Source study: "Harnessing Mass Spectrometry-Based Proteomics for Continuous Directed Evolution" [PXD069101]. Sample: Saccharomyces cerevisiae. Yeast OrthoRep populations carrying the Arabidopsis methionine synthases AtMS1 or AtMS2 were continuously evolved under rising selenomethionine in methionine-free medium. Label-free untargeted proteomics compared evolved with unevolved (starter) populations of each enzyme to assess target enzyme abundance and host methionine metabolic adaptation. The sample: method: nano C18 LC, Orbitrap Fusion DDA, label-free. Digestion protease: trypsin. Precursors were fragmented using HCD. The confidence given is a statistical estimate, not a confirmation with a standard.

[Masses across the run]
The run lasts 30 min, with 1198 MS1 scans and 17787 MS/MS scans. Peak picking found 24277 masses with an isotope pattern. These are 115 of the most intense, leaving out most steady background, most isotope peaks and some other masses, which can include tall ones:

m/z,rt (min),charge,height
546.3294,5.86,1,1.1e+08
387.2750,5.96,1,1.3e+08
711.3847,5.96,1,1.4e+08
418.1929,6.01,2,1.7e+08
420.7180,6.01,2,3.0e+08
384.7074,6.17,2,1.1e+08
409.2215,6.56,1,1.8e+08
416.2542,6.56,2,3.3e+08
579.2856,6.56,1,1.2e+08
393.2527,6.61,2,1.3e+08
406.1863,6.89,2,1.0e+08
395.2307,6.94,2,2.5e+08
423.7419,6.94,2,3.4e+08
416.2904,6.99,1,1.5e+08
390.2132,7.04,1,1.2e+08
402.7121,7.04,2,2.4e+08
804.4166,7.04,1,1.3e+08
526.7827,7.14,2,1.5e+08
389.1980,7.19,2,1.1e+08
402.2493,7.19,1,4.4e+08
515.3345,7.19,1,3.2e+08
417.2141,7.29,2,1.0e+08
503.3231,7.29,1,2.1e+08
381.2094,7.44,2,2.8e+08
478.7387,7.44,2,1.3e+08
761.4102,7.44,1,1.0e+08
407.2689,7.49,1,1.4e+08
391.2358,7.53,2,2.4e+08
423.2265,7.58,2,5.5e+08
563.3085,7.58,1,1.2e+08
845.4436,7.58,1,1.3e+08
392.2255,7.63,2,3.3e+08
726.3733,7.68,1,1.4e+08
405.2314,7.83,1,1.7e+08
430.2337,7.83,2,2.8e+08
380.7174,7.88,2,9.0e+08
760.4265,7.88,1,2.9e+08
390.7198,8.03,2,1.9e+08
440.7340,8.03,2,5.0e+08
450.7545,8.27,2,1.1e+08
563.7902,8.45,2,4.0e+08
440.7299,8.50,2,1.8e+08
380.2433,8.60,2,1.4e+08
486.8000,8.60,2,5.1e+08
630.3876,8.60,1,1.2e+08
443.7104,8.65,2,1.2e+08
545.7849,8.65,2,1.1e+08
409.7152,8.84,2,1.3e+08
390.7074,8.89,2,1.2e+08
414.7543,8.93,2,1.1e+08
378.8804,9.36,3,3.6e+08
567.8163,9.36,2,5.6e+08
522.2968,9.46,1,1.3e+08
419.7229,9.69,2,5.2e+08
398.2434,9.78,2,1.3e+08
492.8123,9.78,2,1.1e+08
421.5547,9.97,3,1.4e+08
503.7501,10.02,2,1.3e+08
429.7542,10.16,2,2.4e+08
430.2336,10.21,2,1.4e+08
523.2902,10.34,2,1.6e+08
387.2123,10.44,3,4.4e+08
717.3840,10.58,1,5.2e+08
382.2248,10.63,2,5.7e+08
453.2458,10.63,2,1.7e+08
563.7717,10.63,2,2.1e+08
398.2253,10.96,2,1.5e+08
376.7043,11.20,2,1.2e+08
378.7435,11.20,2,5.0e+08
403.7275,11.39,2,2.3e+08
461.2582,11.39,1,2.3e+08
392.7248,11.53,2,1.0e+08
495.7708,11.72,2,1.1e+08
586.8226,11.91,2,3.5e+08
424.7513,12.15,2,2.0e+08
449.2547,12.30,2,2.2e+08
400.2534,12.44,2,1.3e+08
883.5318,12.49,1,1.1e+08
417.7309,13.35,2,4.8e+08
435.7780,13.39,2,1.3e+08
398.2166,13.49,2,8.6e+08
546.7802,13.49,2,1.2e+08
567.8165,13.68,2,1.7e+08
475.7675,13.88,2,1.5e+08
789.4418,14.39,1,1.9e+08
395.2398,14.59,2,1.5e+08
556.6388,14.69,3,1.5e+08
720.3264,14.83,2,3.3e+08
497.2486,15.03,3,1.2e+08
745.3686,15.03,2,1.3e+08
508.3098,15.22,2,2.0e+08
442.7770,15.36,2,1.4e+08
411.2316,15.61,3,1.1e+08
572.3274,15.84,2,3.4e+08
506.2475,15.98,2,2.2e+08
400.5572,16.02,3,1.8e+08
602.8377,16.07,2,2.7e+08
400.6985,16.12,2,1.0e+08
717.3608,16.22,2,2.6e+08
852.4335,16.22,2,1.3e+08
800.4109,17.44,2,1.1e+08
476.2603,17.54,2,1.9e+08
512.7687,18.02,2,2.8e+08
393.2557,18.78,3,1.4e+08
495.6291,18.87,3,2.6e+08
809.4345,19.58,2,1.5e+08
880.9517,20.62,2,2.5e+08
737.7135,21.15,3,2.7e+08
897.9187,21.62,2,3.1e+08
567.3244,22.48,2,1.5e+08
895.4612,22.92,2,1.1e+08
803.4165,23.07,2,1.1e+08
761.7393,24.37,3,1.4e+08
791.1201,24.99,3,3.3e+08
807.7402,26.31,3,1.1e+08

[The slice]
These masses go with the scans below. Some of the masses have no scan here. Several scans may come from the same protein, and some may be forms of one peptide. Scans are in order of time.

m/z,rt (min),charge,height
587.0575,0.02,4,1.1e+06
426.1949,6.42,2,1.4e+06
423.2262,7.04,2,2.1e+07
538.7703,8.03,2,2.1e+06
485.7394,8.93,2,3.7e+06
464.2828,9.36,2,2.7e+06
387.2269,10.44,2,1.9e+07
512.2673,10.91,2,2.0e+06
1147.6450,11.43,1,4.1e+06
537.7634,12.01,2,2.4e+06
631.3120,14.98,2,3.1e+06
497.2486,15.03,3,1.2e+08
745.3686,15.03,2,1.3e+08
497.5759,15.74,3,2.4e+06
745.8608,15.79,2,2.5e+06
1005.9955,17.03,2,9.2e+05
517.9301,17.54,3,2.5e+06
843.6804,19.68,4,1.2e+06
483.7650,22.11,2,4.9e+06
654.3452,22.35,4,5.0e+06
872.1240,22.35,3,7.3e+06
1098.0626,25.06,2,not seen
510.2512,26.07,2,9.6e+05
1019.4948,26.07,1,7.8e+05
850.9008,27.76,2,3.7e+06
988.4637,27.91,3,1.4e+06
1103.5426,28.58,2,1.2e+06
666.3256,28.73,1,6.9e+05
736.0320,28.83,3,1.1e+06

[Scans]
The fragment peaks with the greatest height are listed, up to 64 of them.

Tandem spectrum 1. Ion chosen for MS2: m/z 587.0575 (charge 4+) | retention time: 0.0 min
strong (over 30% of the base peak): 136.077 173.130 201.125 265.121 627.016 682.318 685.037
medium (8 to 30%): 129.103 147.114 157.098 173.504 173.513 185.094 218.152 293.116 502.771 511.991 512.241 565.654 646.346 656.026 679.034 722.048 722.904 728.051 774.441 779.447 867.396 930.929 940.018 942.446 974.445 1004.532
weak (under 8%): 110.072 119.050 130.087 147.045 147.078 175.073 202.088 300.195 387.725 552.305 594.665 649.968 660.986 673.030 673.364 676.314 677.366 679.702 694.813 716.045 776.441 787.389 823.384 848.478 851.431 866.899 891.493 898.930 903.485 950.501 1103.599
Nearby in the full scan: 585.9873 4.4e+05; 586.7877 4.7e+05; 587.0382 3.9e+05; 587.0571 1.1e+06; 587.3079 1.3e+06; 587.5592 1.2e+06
Rank 1: YESSPSHIELVVTEKEEAVAK - near certain, 99%
Peak assignments:
- imm. H, 110.072
- y1-H2O, 129.103
- y1-NH3, 130.087
- imm. Y, 136.077
- int SS-CO, 147.078
- y1, 147.114
- int SP-CO, 157.098
- int SS, 175.073
- int SP, 185.094
- y2-NH3, 201.125
- y2, 218.152
- a2, 265.121
- b2, 293.116
- y3-NH3, 300.195
- y7^2, 387.725
- y9^2, 502.771
- y10^2, 552.305
- y15^3, 565.654
- y16^3, 594.665
- y17^3, 627.016
- y6, 646.346
- y18^3, 656.026
- int PSHIEL, 677.366
- y19^3, 685.037
- y13^2, 722.904
- y20^3, 728.051
- y7, 774.441
- y14^2, 779.447
- y16^2, 891.493
- y8, 903.485
- y17^2, 940.018
- y9, 1004.532
- y10, 1103.599

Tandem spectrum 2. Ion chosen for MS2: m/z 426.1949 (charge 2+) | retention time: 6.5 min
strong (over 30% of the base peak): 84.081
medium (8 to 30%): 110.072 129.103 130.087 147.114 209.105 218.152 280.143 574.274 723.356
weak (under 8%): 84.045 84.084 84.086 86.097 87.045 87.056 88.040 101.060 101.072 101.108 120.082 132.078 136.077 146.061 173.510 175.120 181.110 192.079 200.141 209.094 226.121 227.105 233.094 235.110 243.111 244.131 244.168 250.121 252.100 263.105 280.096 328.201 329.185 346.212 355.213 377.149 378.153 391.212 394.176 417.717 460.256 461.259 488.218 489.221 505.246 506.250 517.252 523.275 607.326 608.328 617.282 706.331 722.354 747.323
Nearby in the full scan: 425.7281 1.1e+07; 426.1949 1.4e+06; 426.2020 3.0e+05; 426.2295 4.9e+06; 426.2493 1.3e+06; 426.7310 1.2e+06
Rank 1: NYGNNNR - very likely, 90%
Peak assignments:
- a1, 87.056
- imm. Y, 136.077
- y1, 175.120
- a2, 250.121
- y4, 517.252
- y5, 574.274

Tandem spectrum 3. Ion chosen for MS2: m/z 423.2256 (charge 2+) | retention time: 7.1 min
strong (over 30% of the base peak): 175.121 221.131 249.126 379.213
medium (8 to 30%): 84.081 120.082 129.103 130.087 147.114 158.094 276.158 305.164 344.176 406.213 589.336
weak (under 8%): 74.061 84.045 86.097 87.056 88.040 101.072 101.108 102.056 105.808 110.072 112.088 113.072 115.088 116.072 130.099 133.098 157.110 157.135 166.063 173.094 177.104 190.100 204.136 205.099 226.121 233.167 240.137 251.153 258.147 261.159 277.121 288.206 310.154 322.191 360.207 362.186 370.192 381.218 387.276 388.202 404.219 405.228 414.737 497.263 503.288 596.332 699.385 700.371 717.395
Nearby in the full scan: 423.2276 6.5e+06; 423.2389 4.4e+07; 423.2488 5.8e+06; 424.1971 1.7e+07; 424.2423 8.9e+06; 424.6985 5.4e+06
Rank 1: EAAAVAEGK - very likely, 90%
Peak assignments:
- imm. E-H2O, 84.045
- imm. K-NH3, 84.081
- imm. K, 101.108
- a1, 102.056
- y1-H2O, 129.103
- y1-NH3, 130.087
- y1, 147.114
- a2, 173.094
- y2, 204.136
- y4, 404.219
- y5, 503.288

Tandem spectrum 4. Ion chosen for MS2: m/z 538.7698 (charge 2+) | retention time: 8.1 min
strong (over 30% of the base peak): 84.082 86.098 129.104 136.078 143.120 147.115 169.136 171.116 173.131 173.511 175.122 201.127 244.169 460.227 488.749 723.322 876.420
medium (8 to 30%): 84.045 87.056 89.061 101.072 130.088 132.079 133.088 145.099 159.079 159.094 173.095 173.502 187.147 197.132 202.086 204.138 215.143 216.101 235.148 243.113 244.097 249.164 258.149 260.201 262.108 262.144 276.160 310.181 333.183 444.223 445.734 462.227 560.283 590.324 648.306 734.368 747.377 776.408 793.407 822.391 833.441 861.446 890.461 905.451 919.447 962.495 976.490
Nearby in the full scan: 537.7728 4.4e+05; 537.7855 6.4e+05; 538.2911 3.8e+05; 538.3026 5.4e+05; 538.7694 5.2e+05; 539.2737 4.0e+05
Rank 1: TVEVQETDR - very likely, 90%
Peak assignments:
- imm. E-H2O, 84.045
- imm. Q, 101.072
- a2, 173.131
- y1, 175.122
- b2, 201.127
- y5, 648.306
- y6, 747.377
- y7, 876.420

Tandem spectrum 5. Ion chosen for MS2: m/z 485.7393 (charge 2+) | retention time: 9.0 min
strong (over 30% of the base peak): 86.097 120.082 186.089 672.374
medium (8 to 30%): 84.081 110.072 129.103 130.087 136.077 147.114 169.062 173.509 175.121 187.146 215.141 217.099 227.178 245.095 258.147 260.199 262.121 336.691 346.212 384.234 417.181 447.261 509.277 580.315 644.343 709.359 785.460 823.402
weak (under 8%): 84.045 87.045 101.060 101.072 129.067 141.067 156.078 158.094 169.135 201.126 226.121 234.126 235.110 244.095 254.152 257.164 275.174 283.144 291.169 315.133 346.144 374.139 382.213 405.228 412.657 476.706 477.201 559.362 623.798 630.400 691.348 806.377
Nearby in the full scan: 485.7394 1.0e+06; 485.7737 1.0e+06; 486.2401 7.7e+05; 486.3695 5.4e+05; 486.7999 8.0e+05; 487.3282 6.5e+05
Rank 1: FNEAYAQK - near certain, 99%
Peak assignments:
- imm. E-H2O, 84.045
- imm. K-NH3, 84.081
- imm. Q, 101.072
- imm. F, 120.082
- y1-H2O, 129.103
- y1-NH3, 130.087
- imm. Y, 136.077
- y1, 147.114
- a2, 234.126
- b2-NH3, 245.095
- y2-H2O, 257.164
- y2-NH3, 258.147
- b2, 262.121
- y2, 275.174
- int NEA, 315.133
- y3, 346.212
- b3-NH3, 374.139
- y4, 509.277
- y5, 580.315
- y6-H2O, 691.348
- y6, 709.359
- y7-NH3, 806.377
- y7, 823.402
Probable second peptide in the scan: GQLPQGVSGK (2+, m/z 485.77): b2 186.089, y3 291.169, y5 447.261, y7 672.374, y8 785.460

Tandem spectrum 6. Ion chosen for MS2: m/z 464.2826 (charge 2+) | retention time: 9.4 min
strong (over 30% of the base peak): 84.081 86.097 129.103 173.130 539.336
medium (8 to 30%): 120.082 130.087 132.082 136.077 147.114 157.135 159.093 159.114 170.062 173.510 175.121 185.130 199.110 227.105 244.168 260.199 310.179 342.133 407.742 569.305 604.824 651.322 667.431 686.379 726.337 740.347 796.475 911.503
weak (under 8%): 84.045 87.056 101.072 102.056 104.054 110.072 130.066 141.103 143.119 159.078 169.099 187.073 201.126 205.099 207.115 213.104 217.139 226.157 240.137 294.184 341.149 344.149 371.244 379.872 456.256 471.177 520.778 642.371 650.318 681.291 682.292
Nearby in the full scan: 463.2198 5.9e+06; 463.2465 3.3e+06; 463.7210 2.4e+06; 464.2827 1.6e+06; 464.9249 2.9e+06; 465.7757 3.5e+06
Rank 1: IKVDEVPK - near certain, 99%
Peak assignments:
- imm. E-H2O, 84.045
- imm. K-NH3, 84.081
- imm. L/I, 86.097
- imm. E, 102.056
- y1-H2O, 129.103
- y1-NH3, 130.087
- y1, 147.114
- y2-H2O, 226.157
- y2, 244.168
- y7^2, 407.742
- y6, 686.379

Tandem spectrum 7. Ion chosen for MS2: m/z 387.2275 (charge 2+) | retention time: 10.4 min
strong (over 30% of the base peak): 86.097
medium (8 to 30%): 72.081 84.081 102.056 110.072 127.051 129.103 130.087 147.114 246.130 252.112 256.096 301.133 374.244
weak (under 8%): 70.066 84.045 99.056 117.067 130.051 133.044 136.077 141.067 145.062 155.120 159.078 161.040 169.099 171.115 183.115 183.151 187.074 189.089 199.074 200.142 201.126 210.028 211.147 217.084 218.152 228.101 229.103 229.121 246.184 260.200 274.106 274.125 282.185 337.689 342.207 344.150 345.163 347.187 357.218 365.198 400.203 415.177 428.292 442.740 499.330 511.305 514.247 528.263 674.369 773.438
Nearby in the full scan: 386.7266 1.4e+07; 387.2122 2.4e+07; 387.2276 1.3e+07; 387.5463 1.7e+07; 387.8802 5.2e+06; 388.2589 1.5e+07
Rank 1: TSPIEVK - long shot, 35%; else ADVELVK - long shot, 25%; else none of these - toss-up, 40%
Another sequence also explains some of the peaks.
Peak assignments for the first candidate:
- imm. P, 70.066
- imm. V, 72.081
- imm. E-H2O, 84.045
- imm. K-NH3, 84.081
- imm. L/I, 86.097
- imm. E, 102.056
- y1-H2O, 129.103
- y1-NH3, 130.087
- y1, 147.114
- b2, 189.089
- y2, 246.184
- y3-H2O, 357.218
- b5, 528.263
- precursor, 773.438

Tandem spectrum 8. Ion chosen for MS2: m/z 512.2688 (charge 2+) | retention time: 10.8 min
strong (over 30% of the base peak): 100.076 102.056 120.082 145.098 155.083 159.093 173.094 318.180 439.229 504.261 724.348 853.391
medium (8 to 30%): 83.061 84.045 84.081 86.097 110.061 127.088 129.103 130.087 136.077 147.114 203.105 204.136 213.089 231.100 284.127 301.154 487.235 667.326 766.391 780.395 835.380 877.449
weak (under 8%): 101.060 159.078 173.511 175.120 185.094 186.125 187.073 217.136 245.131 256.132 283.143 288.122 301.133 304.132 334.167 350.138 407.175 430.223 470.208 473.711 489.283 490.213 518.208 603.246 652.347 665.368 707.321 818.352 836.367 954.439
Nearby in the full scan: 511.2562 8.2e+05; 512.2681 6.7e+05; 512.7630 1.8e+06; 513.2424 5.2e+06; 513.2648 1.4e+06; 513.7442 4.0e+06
Rank 1: ASVNYSINR - very likely, 90%
Peak assignments:
- imm. L/I, 86.097
- imm. Y, 136.077
- b2, 159.078
- y1, 175.120
- y4, 489.283
- y5, 652.347
- y6, 766.391
Probable second peptide in the scan: ATEGYWNGK (2+, m/z 513.24): y1 147.114, b2 173.094, y2 204.136, y3 318.180, y4 504.261, y5 667.326, y6 724.348, y7 853.391, y8 954.439

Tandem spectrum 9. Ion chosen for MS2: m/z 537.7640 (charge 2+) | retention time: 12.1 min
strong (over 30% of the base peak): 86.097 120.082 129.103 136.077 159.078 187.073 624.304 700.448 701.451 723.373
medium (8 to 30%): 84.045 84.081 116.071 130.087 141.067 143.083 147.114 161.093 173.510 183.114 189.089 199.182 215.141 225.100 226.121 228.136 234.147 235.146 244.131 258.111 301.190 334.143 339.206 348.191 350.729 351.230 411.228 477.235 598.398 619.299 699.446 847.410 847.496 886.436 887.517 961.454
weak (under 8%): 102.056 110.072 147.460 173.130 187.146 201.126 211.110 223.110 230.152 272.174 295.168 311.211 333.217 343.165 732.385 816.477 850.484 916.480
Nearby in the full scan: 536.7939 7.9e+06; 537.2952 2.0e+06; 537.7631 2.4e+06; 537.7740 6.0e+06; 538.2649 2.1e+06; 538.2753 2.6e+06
Rank 1: TSYVFENSK - near certain, 99%
Peak assignments:
- imm. E-H2O, 84.045
- imm. K-NH3, 84.081
- imm. E, 102.056
- imm. F, 120.082
- y1-H2O, 129.103
- y1-NH3, 130.087
- imm. Y, 136.077
- y1, 147.114
- a2, 161.093
- b2, 189.089
- y2, 234.147
- b3-H2O, 334.143
- y3, 348.191
- y4, 477.235
- y5, 624.304
- y6, 723.373
- y7, 886.436

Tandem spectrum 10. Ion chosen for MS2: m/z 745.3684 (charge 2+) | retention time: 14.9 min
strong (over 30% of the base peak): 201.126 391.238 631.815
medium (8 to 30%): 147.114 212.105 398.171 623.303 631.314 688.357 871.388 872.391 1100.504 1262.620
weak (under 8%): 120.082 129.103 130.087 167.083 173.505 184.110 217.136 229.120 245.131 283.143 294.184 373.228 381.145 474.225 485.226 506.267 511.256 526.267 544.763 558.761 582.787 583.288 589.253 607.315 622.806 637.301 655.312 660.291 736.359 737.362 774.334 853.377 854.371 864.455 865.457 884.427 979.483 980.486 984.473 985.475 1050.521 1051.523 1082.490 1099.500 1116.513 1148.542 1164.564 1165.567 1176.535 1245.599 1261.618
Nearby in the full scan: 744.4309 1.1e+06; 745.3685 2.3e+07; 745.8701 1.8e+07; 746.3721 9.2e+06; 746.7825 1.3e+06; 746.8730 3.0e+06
Rank 1: DLPNADKETDPFK - near certain, 99%
Peak assignments:
- imm. F, 120.082
- y1-H2O, 129.103
- y1-NH3, 130.087
- y1, 147.114
- a2, 201.126
- b2, 229.120
- int PNA, 283.143
- y2, 294.184
- y3-H2O, 373.228
- y3, 391.238
- int PNAD, 398.171
- int DKET, 474.225
- y4, 506.267
- b5, 511.256
- int PNADK, 526.267
- y10^2, 582.787
- y5, 607.315
- y11^2, 631.314
- int PNADKE, 655.312
- y6, 736.359
- y7, 864.455
- y8, 979.483
- b9, 984.473
- y9, 1050.521
- b10, 1099.500
- y10, 1164.564
- y11, 1261.618

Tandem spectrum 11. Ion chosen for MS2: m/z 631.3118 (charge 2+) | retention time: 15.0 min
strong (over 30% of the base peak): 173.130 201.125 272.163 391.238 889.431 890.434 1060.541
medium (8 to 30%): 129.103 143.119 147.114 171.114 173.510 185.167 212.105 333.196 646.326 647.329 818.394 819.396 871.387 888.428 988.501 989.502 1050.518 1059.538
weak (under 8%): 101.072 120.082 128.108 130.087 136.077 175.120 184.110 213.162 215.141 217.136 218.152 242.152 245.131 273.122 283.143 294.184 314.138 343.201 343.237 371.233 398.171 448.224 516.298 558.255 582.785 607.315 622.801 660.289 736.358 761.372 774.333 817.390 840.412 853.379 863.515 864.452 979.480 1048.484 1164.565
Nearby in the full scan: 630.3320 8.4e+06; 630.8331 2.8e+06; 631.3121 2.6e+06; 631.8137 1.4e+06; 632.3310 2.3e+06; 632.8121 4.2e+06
Against scan 10, this peptide measures about 228.11 Da lighter. Shared peaks include that scan's y3, y5, y6, y7, y8, y9, y10 and y10^2. Shifted by that mass: that scan's b5 to 283.143 (b3 here), b10 to 871.387 (b8 here).
Rank 1: PNADKETDPFK - near certain, 99%
Peak assignments:
- imm. F, 120.082
- y1-H2O, 129.103
- y1-NH3, 130.087
- y1, 147.114
- a2, 184.110
- b2, 212.105
- b3, 283.143
- y2, 294.184
- int TDP, 314.138
- y3, 391.238
- b4, 398.171
- b10^2, 558.255
- y10^2, 582.785
- y5, 607.315
- precursor-NH3^2, 622.801
- y6, 736.358
- b8-H2O, 853.379
- y7, 864.452
- b8, 871.387
- y8, 979.480
- y9, 1050.518
- y10, 1164.565

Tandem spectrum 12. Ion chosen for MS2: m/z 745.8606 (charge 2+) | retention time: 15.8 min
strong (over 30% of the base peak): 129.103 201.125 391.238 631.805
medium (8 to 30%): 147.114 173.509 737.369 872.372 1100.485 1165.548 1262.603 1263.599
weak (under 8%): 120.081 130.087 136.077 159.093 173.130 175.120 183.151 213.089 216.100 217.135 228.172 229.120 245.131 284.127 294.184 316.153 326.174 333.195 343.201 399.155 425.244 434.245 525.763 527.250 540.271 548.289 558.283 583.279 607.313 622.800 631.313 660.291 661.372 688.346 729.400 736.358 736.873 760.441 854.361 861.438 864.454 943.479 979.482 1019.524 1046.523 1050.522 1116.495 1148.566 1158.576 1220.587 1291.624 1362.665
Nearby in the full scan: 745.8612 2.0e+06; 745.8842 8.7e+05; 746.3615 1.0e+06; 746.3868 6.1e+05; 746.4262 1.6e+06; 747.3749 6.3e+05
Compared with scan 10, the neutral mass is about 0.98 Da heavier. The peaks in common include scan 10's y1, y2, y3, y5, y6, y7, y8 and y9. Shifted by that mass, divided by the ion's charge: that scan's b10 to 1100.485, y10 to 1165.548, y10^2 to 583.279, y11 to 1262.603, y11^2 to 631.805.
Rank 1: DLPN[Deamidated]ADKETDPFK - near certain, 99%
Peak assignments:
- imm. F, 120.081
- y1-H2O, 129.103
- y1-NH3, 130.087
- y1, 147.114
- a2, 201.125
- int PN[Deamidated], 213.089
- int PF-CO, 217.135
- b2, 229.120
- int PF, 245.131
- int PN[Deamidated]A, 284.127
- y2, 294.184
- b3, 326.174
- y3, 391.238
- int PN[Deamidated]AD, 399.155
- y9^2, 525.763
- int PN[Deamidated]ADK, 527.250
- y10^2, 583.279
- y5, 607.313
- y11-H2O^2, 622.800
- y11^2, 631.805
- y12^2, 688.346
- y6, 736.358
- y7, 864.454
- y8, 979.482
- y9, 1050.522
- b10, 1100.485
- y10, 1165.548
- y11, 1262.603
- y11 13C, 1263.599

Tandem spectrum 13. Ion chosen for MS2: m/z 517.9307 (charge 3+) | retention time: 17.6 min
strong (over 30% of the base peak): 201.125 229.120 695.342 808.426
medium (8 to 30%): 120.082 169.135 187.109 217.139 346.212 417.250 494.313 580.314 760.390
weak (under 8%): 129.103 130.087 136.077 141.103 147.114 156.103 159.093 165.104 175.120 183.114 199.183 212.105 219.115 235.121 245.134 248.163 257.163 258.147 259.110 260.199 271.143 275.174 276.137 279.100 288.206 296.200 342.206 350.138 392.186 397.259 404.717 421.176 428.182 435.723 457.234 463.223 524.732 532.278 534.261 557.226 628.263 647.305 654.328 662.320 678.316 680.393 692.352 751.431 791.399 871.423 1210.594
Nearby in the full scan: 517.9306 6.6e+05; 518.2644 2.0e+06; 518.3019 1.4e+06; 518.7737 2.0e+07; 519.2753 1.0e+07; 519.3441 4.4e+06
Rank 1: LMPGGSEEAWPHIK - very likely, 90%
Peak assignments:
- y1-H2O, 129.103
- y1-NH3, 130.087
- y1, 147.114
- imm. W, 159.093
- a2, 217.139
- b2, 245.134
- y2, 260.199
- y3, 397.259
- y4, 494.313
- y12^2, 654.328
- y5, 680.393
- y6, 751.431
- y11, 1210.594

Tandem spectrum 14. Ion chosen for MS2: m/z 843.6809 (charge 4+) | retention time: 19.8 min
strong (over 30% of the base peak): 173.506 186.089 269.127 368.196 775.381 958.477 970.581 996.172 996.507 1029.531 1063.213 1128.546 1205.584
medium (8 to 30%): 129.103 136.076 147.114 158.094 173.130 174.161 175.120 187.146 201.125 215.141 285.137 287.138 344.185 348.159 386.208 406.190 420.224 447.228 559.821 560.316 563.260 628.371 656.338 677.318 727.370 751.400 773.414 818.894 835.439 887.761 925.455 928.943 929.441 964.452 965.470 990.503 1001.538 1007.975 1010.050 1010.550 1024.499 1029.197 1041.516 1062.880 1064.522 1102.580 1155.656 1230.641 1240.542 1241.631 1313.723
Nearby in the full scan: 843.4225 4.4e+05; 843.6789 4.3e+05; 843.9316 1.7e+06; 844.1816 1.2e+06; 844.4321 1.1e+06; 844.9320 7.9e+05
Rank 1: NATVIVLNHPGQISAGYSPVLDC[Carbamidomethyl]HTAHIAC[Carbamidomethyl]R - near certain, 99%
Peak assignments:
- imm. Y, 136.076
- a2, 158.094
- int TV-CO, 173.130
- y1, 175.120
- b2, 186.089
- int TV, 201.125
- b3-H2O, 269.127
- b3, 287.138
- int YSP, 348.159
- b4-H2O, 368.196
- b4, 386.208
- y3, 406.190
- int YSPV, 447.228
- y9^2, 563.260
- y5, 656.338
- y11^2, 677.318
- y6, 727.370
- y13^2, 775.381
- y14^2, 818.894
- y24^3, 887.761
- y25^3, 925.455
- y16^2, 928.943
- y16^2 13C, 929.441
- y26^3, 958.477
- y17^2, 964.452
- y27^3, 996.172
- y27^3 13C, 996.507
- b20-NH3^2, 1001.538
- y18^2, 1007.975
- b20^2, 1010.050
- b20^2 13C, 1010.550
- y28^3, 1029.197
- y29^3, 1062.880
- y29^3 13C, 1063.213
- y19^2, 1064.522
- y20^2, 1128.546
- y22^2, 1205.584
- y10, 1240.542

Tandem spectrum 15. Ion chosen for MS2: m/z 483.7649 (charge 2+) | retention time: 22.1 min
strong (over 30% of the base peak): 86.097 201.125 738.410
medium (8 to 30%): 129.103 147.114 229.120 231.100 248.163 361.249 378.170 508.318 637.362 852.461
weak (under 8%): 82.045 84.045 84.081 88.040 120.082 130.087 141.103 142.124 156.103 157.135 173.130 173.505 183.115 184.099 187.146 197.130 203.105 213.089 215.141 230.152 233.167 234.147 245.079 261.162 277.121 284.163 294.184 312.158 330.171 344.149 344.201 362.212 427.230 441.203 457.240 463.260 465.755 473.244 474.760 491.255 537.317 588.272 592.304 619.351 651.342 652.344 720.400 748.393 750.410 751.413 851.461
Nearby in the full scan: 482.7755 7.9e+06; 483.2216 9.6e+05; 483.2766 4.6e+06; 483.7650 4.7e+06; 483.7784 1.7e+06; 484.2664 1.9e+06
Rank 1: DLTEFLTK - near certain, 99%
Peak assignments:
- imm. E-H2O, 84.045
- imm. K-NH3, 84.081
- imm. L/I, 86.097
- a1, 88.040
- imm. F, 120.082
- y1-H2O, 129.103
- y1-NH3, 130.087
- y1, 147.114
- int LT-CO, 187.146
- int LT-H2O, 197.130
- a2, 201.125
- int TE-CO, 203.105
- int TE-H2O, 213.089
- int LT, 215.141
- b2, 229.120
- y2-H2O, 230.152
- int TE, 231.100
- int FL-CO, 233.167
- y2, 248.163
- int FL, 261.162
- int EF, 277.121
- b3-H2O, 312.158
- b3, 330.171
- int FLT-H2O, 344.201
- y3, 361.249
- int FLT, 362.212
- int TEF, 378.170
- b4-H2O, 441.203
- precursor-H2O^2, 474.760
- int LTEF, 491.255
- y4, 508.318
- b5-H2O, 588.272
- y5-H2O, 619.351
- y5, 637.362
- y6-H2O, 720.400
- y6, 738.410

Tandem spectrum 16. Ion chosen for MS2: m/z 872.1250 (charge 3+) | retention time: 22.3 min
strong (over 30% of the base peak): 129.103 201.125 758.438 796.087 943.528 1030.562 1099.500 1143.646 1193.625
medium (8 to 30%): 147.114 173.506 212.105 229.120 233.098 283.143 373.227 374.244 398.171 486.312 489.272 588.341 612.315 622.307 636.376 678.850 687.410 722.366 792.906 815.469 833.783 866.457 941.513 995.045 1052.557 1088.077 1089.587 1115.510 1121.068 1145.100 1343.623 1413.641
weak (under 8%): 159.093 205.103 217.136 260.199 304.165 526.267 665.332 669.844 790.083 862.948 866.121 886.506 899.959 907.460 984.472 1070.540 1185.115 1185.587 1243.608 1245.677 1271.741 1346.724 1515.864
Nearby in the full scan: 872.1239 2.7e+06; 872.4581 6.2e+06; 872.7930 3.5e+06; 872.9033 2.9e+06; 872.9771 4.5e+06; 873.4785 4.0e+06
Compared with scan 10, this peptide measures about 1124.63 Da heavier. The peaks in common include that scan's b2, b9, b10 and y1. Shifted by that mass, divided by the ion's charge: scan 10's y3 to 1515.864 (y14 here), y10^2 to 1145.100 (y21^2 here), y11^2 to 1193.625 (y22^2 here).
Rank 1: DLPNADKETDPFKLSGAQVVDNLK - near certain, 99%
Peak assignments:
- y1-H2O, 129.103
- y1, 147.114
- a2, 201.125
- int PN, 212.105
- b2, 229.120
- y2, 260.199
- int PNA, 283.143
- int PFK, 373.227
- y3, 374.244
- int PNAD, 398.171
- int PFKL, 486.312
- y4, 489.272
- int PNADK, 526.267
- y5, 588.341
- y12^2, 636.376
- y6, 687.410
- y14^2, 758.438
- b14^2, 792.906
- y22^3, 796.087
- y7, 815.469
- y23^3, 833.783
- precursor-H2O^3, 866.121
- precursor-NH3^3, 866.457
- y8, 886.506
- y9, 943.528
- b9, 984.472
- y18^2, 995.045
- y10, 1030.562
- y19^2, 1052.557
- y20^2, 1088.077
- b10, 1099.500
- b21^2, 1121.068
- y11, 1143.646
- y21^2, 1145.100
- y22-NH3^2, 1185.115
- y22^2, 1193.625
- y12, 1271.741
- b12, 1343.623
- y14, 1515.864

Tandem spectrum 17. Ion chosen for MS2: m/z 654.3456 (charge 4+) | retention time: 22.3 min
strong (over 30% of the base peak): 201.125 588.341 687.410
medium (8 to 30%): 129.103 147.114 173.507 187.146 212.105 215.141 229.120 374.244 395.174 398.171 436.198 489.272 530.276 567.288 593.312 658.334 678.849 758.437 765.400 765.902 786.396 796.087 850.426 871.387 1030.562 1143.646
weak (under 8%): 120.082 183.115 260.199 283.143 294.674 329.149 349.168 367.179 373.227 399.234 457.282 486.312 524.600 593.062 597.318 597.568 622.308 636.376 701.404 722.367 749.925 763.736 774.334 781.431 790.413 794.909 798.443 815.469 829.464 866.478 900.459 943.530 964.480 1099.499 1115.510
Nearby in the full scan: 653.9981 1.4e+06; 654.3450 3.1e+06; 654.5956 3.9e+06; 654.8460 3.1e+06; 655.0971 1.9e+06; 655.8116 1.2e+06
Same neutral mass as scan 16, at another charge and at about the same time. Recurring here: scan 16's y6, y7, y9, y10, y11, y12^2, y14^2 and y22^3.
Rank 1: DLPNADKETDPFKLSGAQVVDNLK - near certain, 99%
Peak assignments:
- imm. F, 120.082
- y1-H2O, 129.103
- y1, 147.114
- a2, 201.125
- int PN, 212.105
- b2, 229.120
- y2, 260.199
- int PNA, 283.143
- y5^2, 294.674
- int VDN, 329.149
- int PFK, 373.227
- y3, 374.244
- int PNAD, 398.171
- y7-H2O^2, 399.234
- int PFKL, 486.312
- y4, 489.272
- y5, 588.341
- y22^4, 597.318
- y22^4 13C, 597.568
- y12^2, 636.376
- y6, 687.410
- y14-NH3^2, 749.925
- y14^2, 758.437
- y21^3, 763.736
- y22^3, 796.087
- y7-NH3, 798.443
- y7, 815.469
- y16^2, 866.478
- b17^2, 900.459
- y9, 943.530
- b18^2, 964.480
- y10, 1030.562
- b10, 1099.499
- y11, 1143.646

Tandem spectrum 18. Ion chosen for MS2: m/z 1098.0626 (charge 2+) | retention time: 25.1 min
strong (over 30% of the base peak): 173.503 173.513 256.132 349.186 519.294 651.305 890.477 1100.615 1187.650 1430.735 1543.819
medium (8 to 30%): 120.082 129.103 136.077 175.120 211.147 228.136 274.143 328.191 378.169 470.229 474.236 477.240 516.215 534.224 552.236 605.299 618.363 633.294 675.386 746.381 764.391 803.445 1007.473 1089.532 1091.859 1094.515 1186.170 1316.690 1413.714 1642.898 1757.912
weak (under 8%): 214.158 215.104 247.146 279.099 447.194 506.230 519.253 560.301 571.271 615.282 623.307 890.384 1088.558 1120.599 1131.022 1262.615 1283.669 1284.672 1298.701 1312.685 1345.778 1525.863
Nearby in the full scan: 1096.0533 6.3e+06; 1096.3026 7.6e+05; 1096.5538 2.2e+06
Rank 1: no peptide assigned

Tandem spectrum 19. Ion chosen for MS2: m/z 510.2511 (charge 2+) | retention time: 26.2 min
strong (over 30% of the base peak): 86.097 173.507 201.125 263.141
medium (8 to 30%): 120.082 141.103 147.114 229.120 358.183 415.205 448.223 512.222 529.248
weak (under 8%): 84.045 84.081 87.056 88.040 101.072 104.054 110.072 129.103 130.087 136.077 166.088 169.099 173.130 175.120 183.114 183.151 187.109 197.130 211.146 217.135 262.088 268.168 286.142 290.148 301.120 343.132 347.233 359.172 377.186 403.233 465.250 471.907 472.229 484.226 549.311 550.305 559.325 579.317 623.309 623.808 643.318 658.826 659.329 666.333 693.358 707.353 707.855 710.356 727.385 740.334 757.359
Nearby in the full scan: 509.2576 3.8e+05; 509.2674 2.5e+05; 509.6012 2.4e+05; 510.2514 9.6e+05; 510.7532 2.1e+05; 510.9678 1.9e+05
Rank 1: DLGPLM[Oxidation]NPF - very likely, 95%
Peak assignments:
- imm. L/I, 86.097
- imm. N, 87.056
- a1, 88.040
- imm. M, 104.054
- imm. F, 120.082
- y1, 166.088
- int PL-CO, 183.151
- a2, 201.125
- int PL, 211.146
- b2, 229.120
- int M[Oxidation]N, 262.088
- y2, 263.141
- int LGP, 268.168
- b3, 286.142
- int PLM[Oxidation], 358.183
- y3-H2O, 359.172
- y3, 377.186
- int GPLM[Oxidation], 415.205
- int PLM[Oxidation]N, 472.229
- b6-CH4SO, 579.317
- b6, 643.318
- b7-CH4SO, 693.358
- y7-CH4SO, 727.385
- b7-NH3, 740.334
- b7, 757.359

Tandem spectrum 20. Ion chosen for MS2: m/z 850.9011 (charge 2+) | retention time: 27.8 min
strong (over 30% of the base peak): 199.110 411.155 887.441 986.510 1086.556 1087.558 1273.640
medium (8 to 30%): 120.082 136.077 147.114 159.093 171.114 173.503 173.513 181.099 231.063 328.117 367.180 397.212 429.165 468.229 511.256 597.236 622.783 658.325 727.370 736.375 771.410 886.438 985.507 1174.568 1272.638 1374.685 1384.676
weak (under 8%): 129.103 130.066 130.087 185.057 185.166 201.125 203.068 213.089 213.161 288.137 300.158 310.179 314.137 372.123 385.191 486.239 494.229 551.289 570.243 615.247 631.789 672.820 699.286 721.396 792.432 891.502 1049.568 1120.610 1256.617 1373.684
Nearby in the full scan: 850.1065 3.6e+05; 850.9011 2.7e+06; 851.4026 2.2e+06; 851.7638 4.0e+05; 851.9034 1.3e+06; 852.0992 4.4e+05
Rank 1: DDPTWTVDLFNSYK - near certain, 99%
Peak assignments:
- imm. F, 120.082
- y1-H2O, 129.103
- y1-NH3, 130.087
- imm. Y, 136.077
- y1, 147.114
- imm. W, 159.093
- a2, 203.068
- b2, 231.063
- y2, 310.179
- int DPT, 314.137
- b3, 328.117
- int PTW-H2O, 367.180
- int PTW, 385.191
- y3, 397.212
- b4-H2O, 411.155
- b4, 429.165
- int PTWT, 486.239
- y4-NH3, 494.229
- y4, 511.256
- b5-H2O, 597.236
- b5, 615.247
- y5, 658.325
- y6, 771.410
- y7, 886.438
- y8, 985.507
- y9, 1086.556
- y10, 1272.638
- y11, 1373.684

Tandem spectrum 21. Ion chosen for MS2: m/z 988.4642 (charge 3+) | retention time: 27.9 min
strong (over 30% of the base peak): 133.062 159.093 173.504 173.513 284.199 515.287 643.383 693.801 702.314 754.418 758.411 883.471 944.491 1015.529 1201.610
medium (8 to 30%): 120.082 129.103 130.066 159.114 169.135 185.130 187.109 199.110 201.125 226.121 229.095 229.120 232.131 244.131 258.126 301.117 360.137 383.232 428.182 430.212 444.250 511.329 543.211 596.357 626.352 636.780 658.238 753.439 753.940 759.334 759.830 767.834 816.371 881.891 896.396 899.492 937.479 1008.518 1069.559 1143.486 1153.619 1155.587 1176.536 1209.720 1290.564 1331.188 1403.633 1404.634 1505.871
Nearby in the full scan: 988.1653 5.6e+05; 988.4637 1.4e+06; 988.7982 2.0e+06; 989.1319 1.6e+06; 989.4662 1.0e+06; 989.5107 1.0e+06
Rank 1: LDPTNDDDKEFINNMWAWDKPVSVN - near certain, 99%
Peak assignments:
- imm. F, 120.082
- y1, 133.062
- imm. W, 159.093
- int VS-CO, 159.114
- int VS, 187.109
- int PT, 199.110
- a2, 201.125
- int NN, 229.095
- b2, 229.120
- y2, 232.131
- int DK, 244.131
- int WA, 258.126
- int NNM, 360.137
- int PVSV, 383.232
- int DPTN, 428.182
- int WDK, 430.212
- y5, 515.287
- int PTNDD, 543.211
- y6-NH3, 626.352
- b11-H2O^2, 636.780
- y6, 643.383
- int PTNDDD, 658.238
- y7, 758.411
- b14^2, 816.371
- b15^2, 881.891
- y8, 944.491
- y9, 1015.529
- b10, 1143.486
- y10, 1201.610
- b11, 1290.564
- b12, 1403.633
- b12 13C, 1404.634

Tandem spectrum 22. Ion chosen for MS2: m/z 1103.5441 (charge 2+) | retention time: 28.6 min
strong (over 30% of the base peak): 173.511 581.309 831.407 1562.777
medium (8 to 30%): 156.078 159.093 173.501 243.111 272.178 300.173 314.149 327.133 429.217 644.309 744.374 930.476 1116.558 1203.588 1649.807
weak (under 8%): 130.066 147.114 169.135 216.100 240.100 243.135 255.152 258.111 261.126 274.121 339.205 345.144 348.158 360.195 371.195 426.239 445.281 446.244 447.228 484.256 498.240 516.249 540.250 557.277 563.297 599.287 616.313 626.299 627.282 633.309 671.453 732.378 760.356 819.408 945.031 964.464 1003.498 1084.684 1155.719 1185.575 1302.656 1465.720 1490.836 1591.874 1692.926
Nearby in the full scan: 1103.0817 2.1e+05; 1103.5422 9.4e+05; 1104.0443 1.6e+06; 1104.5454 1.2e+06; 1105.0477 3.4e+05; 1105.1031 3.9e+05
Rank 1: WLEQSPYVSWVSYPGLASH - near certain, 99%
Peak assignments:
- y1, 156.078
- imm. W, 159.093
- int QS, 216.100
- int EQ-H2O, 240.100
- y2, 243.111
- int LE, 243.135
- int EQ, 258.111
- int PY, 261.126
- a2, 272.178
- int SW, 274.121
- b2, 300.173
- y3, 314.149
- int EQS-H2O, 327.133
- int PGLA, 339.205
- int EQS, 345.144
- int SPY, 348.158
- int PYV, 360.195
- int LEQ, 371.195
- int PGLAS, 426.239
- b3, 429.217
- int SPYV, 447.228
- y5, 484.256
- b4-NH3, 540.250
- b4, 557.277
- y6-H2O, 563.297
- y6, 581.309
- a5, 616.313
- b5-H2O, 626.299
- b5-NH3, 627.282
- int PYVSW, 633.309
- b5, 644.309
- int PYVSWV, 732.378
- y7, 744.374
- y8, 831.407
- y9, 930.476
- b8, 1003.498
- y10, 1116.558
- y11-H2O, 1185.575
- y11, 1203.588
- y12, 1302.656
- y13, 1465.720
- y14, 1562.777
- y15, 1649.807

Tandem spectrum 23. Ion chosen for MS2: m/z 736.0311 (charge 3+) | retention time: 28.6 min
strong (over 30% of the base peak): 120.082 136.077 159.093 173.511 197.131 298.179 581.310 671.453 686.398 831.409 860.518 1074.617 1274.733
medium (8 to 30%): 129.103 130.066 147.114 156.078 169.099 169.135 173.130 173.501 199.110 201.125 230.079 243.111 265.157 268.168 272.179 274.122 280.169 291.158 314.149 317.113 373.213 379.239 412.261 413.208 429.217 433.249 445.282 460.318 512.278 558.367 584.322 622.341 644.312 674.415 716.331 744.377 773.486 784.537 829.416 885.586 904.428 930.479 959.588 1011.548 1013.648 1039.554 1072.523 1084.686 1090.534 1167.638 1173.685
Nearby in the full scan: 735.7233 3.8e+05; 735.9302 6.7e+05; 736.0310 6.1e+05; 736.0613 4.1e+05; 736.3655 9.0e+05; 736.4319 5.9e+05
Same neutral mass as scan 22, at another charge and at about the same time. Shared peaks include that scan's b5, y1, y2, y3, y6, y7, y8 and y9.
Rank 1: WLEQSPYVSWVSYPGLASH - near certain, 99%
Peak assignments:
- imm. Y, 136.077
- y1, 156.078
- imm. W, 159.093
- y2, 243.111
- int PGL, 268.168
- a2, 272.179
- y6^2, 291.158
- y3, 314.149
- b3, 429.217
- y6, 581.310
- b5, 644.312
- y7, 744.377
- y8, 831.409
- b7, 904.428
- y9, 930.479
- b9-H2O, 1072.523
- b9, 1090.534

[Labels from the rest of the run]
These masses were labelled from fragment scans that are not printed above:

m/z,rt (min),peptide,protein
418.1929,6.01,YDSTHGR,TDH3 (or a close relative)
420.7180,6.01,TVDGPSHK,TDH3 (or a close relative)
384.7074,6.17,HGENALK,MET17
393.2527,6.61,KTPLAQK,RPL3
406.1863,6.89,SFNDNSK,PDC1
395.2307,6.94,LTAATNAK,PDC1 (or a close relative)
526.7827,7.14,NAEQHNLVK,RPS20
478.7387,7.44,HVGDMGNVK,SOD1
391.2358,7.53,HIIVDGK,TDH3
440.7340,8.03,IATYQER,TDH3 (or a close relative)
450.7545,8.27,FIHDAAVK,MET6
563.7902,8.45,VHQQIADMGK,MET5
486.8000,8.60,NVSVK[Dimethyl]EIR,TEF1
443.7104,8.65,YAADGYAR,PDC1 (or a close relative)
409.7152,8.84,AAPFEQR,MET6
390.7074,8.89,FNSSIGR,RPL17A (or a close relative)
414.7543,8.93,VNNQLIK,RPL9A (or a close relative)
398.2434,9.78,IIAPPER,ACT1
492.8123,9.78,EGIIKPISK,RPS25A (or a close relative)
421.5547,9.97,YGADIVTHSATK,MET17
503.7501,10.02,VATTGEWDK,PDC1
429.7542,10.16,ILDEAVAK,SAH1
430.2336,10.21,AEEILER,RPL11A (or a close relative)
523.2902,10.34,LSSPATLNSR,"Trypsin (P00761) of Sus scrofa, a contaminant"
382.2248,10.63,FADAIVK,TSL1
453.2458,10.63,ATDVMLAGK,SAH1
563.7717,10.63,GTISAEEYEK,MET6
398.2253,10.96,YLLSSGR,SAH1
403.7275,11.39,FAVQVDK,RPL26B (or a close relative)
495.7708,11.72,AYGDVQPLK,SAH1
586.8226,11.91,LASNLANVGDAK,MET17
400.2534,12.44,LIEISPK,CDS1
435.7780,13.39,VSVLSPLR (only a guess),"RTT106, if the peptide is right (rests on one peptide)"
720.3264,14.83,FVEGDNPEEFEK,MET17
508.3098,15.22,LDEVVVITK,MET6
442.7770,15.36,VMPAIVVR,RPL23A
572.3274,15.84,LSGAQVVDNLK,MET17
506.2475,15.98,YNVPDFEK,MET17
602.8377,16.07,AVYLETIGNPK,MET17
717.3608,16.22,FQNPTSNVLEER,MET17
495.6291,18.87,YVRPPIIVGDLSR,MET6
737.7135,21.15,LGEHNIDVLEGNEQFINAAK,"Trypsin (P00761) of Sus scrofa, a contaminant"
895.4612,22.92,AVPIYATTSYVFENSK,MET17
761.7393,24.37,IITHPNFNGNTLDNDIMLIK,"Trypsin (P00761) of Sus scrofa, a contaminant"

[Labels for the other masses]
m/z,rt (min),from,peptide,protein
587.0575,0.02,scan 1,YESSPSHIELVVTEKEEAVAK,RPL17A (or a close relative)
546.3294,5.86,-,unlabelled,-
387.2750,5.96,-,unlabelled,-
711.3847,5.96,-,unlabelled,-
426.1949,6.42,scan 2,NYGNNNR,PUB1
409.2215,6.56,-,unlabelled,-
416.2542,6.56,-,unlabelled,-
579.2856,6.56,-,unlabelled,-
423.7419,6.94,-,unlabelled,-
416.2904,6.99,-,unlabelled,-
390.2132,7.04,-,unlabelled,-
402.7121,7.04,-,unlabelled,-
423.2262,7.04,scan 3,EAAAVAEGK,RPL8A
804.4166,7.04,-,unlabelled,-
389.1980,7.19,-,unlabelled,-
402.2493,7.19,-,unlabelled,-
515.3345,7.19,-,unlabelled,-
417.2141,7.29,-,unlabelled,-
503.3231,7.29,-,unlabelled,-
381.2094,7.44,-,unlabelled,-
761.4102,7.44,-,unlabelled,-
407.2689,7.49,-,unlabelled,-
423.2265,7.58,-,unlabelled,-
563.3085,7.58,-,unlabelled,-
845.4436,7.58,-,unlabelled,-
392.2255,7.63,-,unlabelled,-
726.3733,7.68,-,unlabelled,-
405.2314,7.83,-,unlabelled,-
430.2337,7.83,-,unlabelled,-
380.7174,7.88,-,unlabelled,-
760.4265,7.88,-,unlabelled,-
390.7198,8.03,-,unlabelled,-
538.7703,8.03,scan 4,TVEVQETDR,NMA111
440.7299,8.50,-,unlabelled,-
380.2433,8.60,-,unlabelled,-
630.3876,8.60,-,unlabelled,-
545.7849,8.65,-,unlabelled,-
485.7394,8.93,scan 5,FNEAYAQK,TPS2
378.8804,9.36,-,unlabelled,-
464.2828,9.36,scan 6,IKVDEVPK,SRP40
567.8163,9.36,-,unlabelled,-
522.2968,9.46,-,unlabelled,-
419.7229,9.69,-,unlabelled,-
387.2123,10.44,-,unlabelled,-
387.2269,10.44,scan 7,TSPIEVK (only a guess),-
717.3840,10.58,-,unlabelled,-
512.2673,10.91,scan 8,ASVNYSINR,YMR090W
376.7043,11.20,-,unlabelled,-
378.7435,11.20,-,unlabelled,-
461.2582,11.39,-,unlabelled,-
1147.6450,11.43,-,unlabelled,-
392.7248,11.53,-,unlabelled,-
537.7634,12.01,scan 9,TSYVFENSK,MET17
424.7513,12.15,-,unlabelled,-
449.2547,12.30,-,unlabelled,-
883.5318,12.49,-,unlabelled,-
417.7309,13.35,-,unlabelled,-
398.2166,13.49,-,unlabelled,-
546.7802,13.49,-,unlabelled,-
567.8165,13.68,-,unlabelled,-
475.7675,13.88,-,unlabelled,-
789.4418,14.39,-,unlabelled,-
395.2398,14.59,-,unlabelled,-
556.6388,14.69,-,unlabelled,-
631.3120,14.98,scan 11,PNADKETDPFK,MET17
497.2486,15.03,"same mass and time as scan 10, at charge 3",DLPNADKETDPFK,MET17
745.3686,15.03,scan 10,DLPNADKETDPFK,MET17
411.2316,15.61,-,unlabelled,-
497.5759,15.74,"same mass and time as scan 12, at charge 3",DLPN[Deamidated]ADKETDPFK,MET17
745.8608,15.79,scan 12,DLPN[Deamidated]ADKETDPFK,MET17
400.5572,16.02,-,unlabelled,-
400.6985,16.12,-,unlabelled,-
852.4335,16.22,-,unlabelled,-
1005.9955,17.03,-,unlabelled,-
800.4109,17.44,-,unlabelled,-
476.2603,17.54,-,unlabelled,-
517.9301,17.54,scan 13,LMPGGSEEAWPHIK,GND1
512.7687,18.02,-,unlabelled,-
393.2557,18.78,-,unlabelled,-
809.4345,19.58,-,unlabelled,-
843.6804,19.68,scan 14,NATVIVLNHPGQISAGYSPVLDC[Carbamidomethyl]HTAHIAC[Carbamidomethyl]R,TEF1
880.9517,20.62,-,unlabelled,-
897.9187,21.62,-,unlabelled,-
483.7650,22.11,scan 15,DLTEFLTK,CHO2
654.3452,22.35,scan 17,DLPNADKETDPFKLSGAQVVDNLK,MET17
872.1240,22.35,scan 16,DLPNADKETDPFKLSGAQVVDNLK,MET17
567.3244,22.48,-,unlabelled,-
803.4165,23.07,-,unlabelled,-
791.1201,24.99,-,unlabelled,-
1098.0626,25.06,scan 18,unlabelled,-
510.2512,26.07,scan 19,DLGPLM[Oxidation]NPF,MET17
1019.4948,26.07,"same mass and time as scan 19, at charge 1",DLGPLM[Oxidation]NPF,MET17
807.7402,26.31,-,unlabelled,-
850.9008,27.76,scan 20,DDPTWTVDLFNSYK,GAS1
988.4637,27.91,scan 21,LDPTNDDDKEFINNMWAWDKPVSVN,CAM1
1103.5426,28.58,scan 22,WLEQSPYVSWVSYPGLASH,MET17
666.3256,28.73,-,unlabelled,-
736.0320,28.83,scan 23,WLEQSPYVSWVSYPGLASH,MET17

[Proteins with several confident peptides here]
- Scans 9, 10, 11, 12, 16, 17, 19, 22 and 23: 6 peptides of Homocysteine/cysteine synthase (MET17, P06106). These scans cover residues 33-41, 272-280, 309-327 and 351-374 of its 444 residues.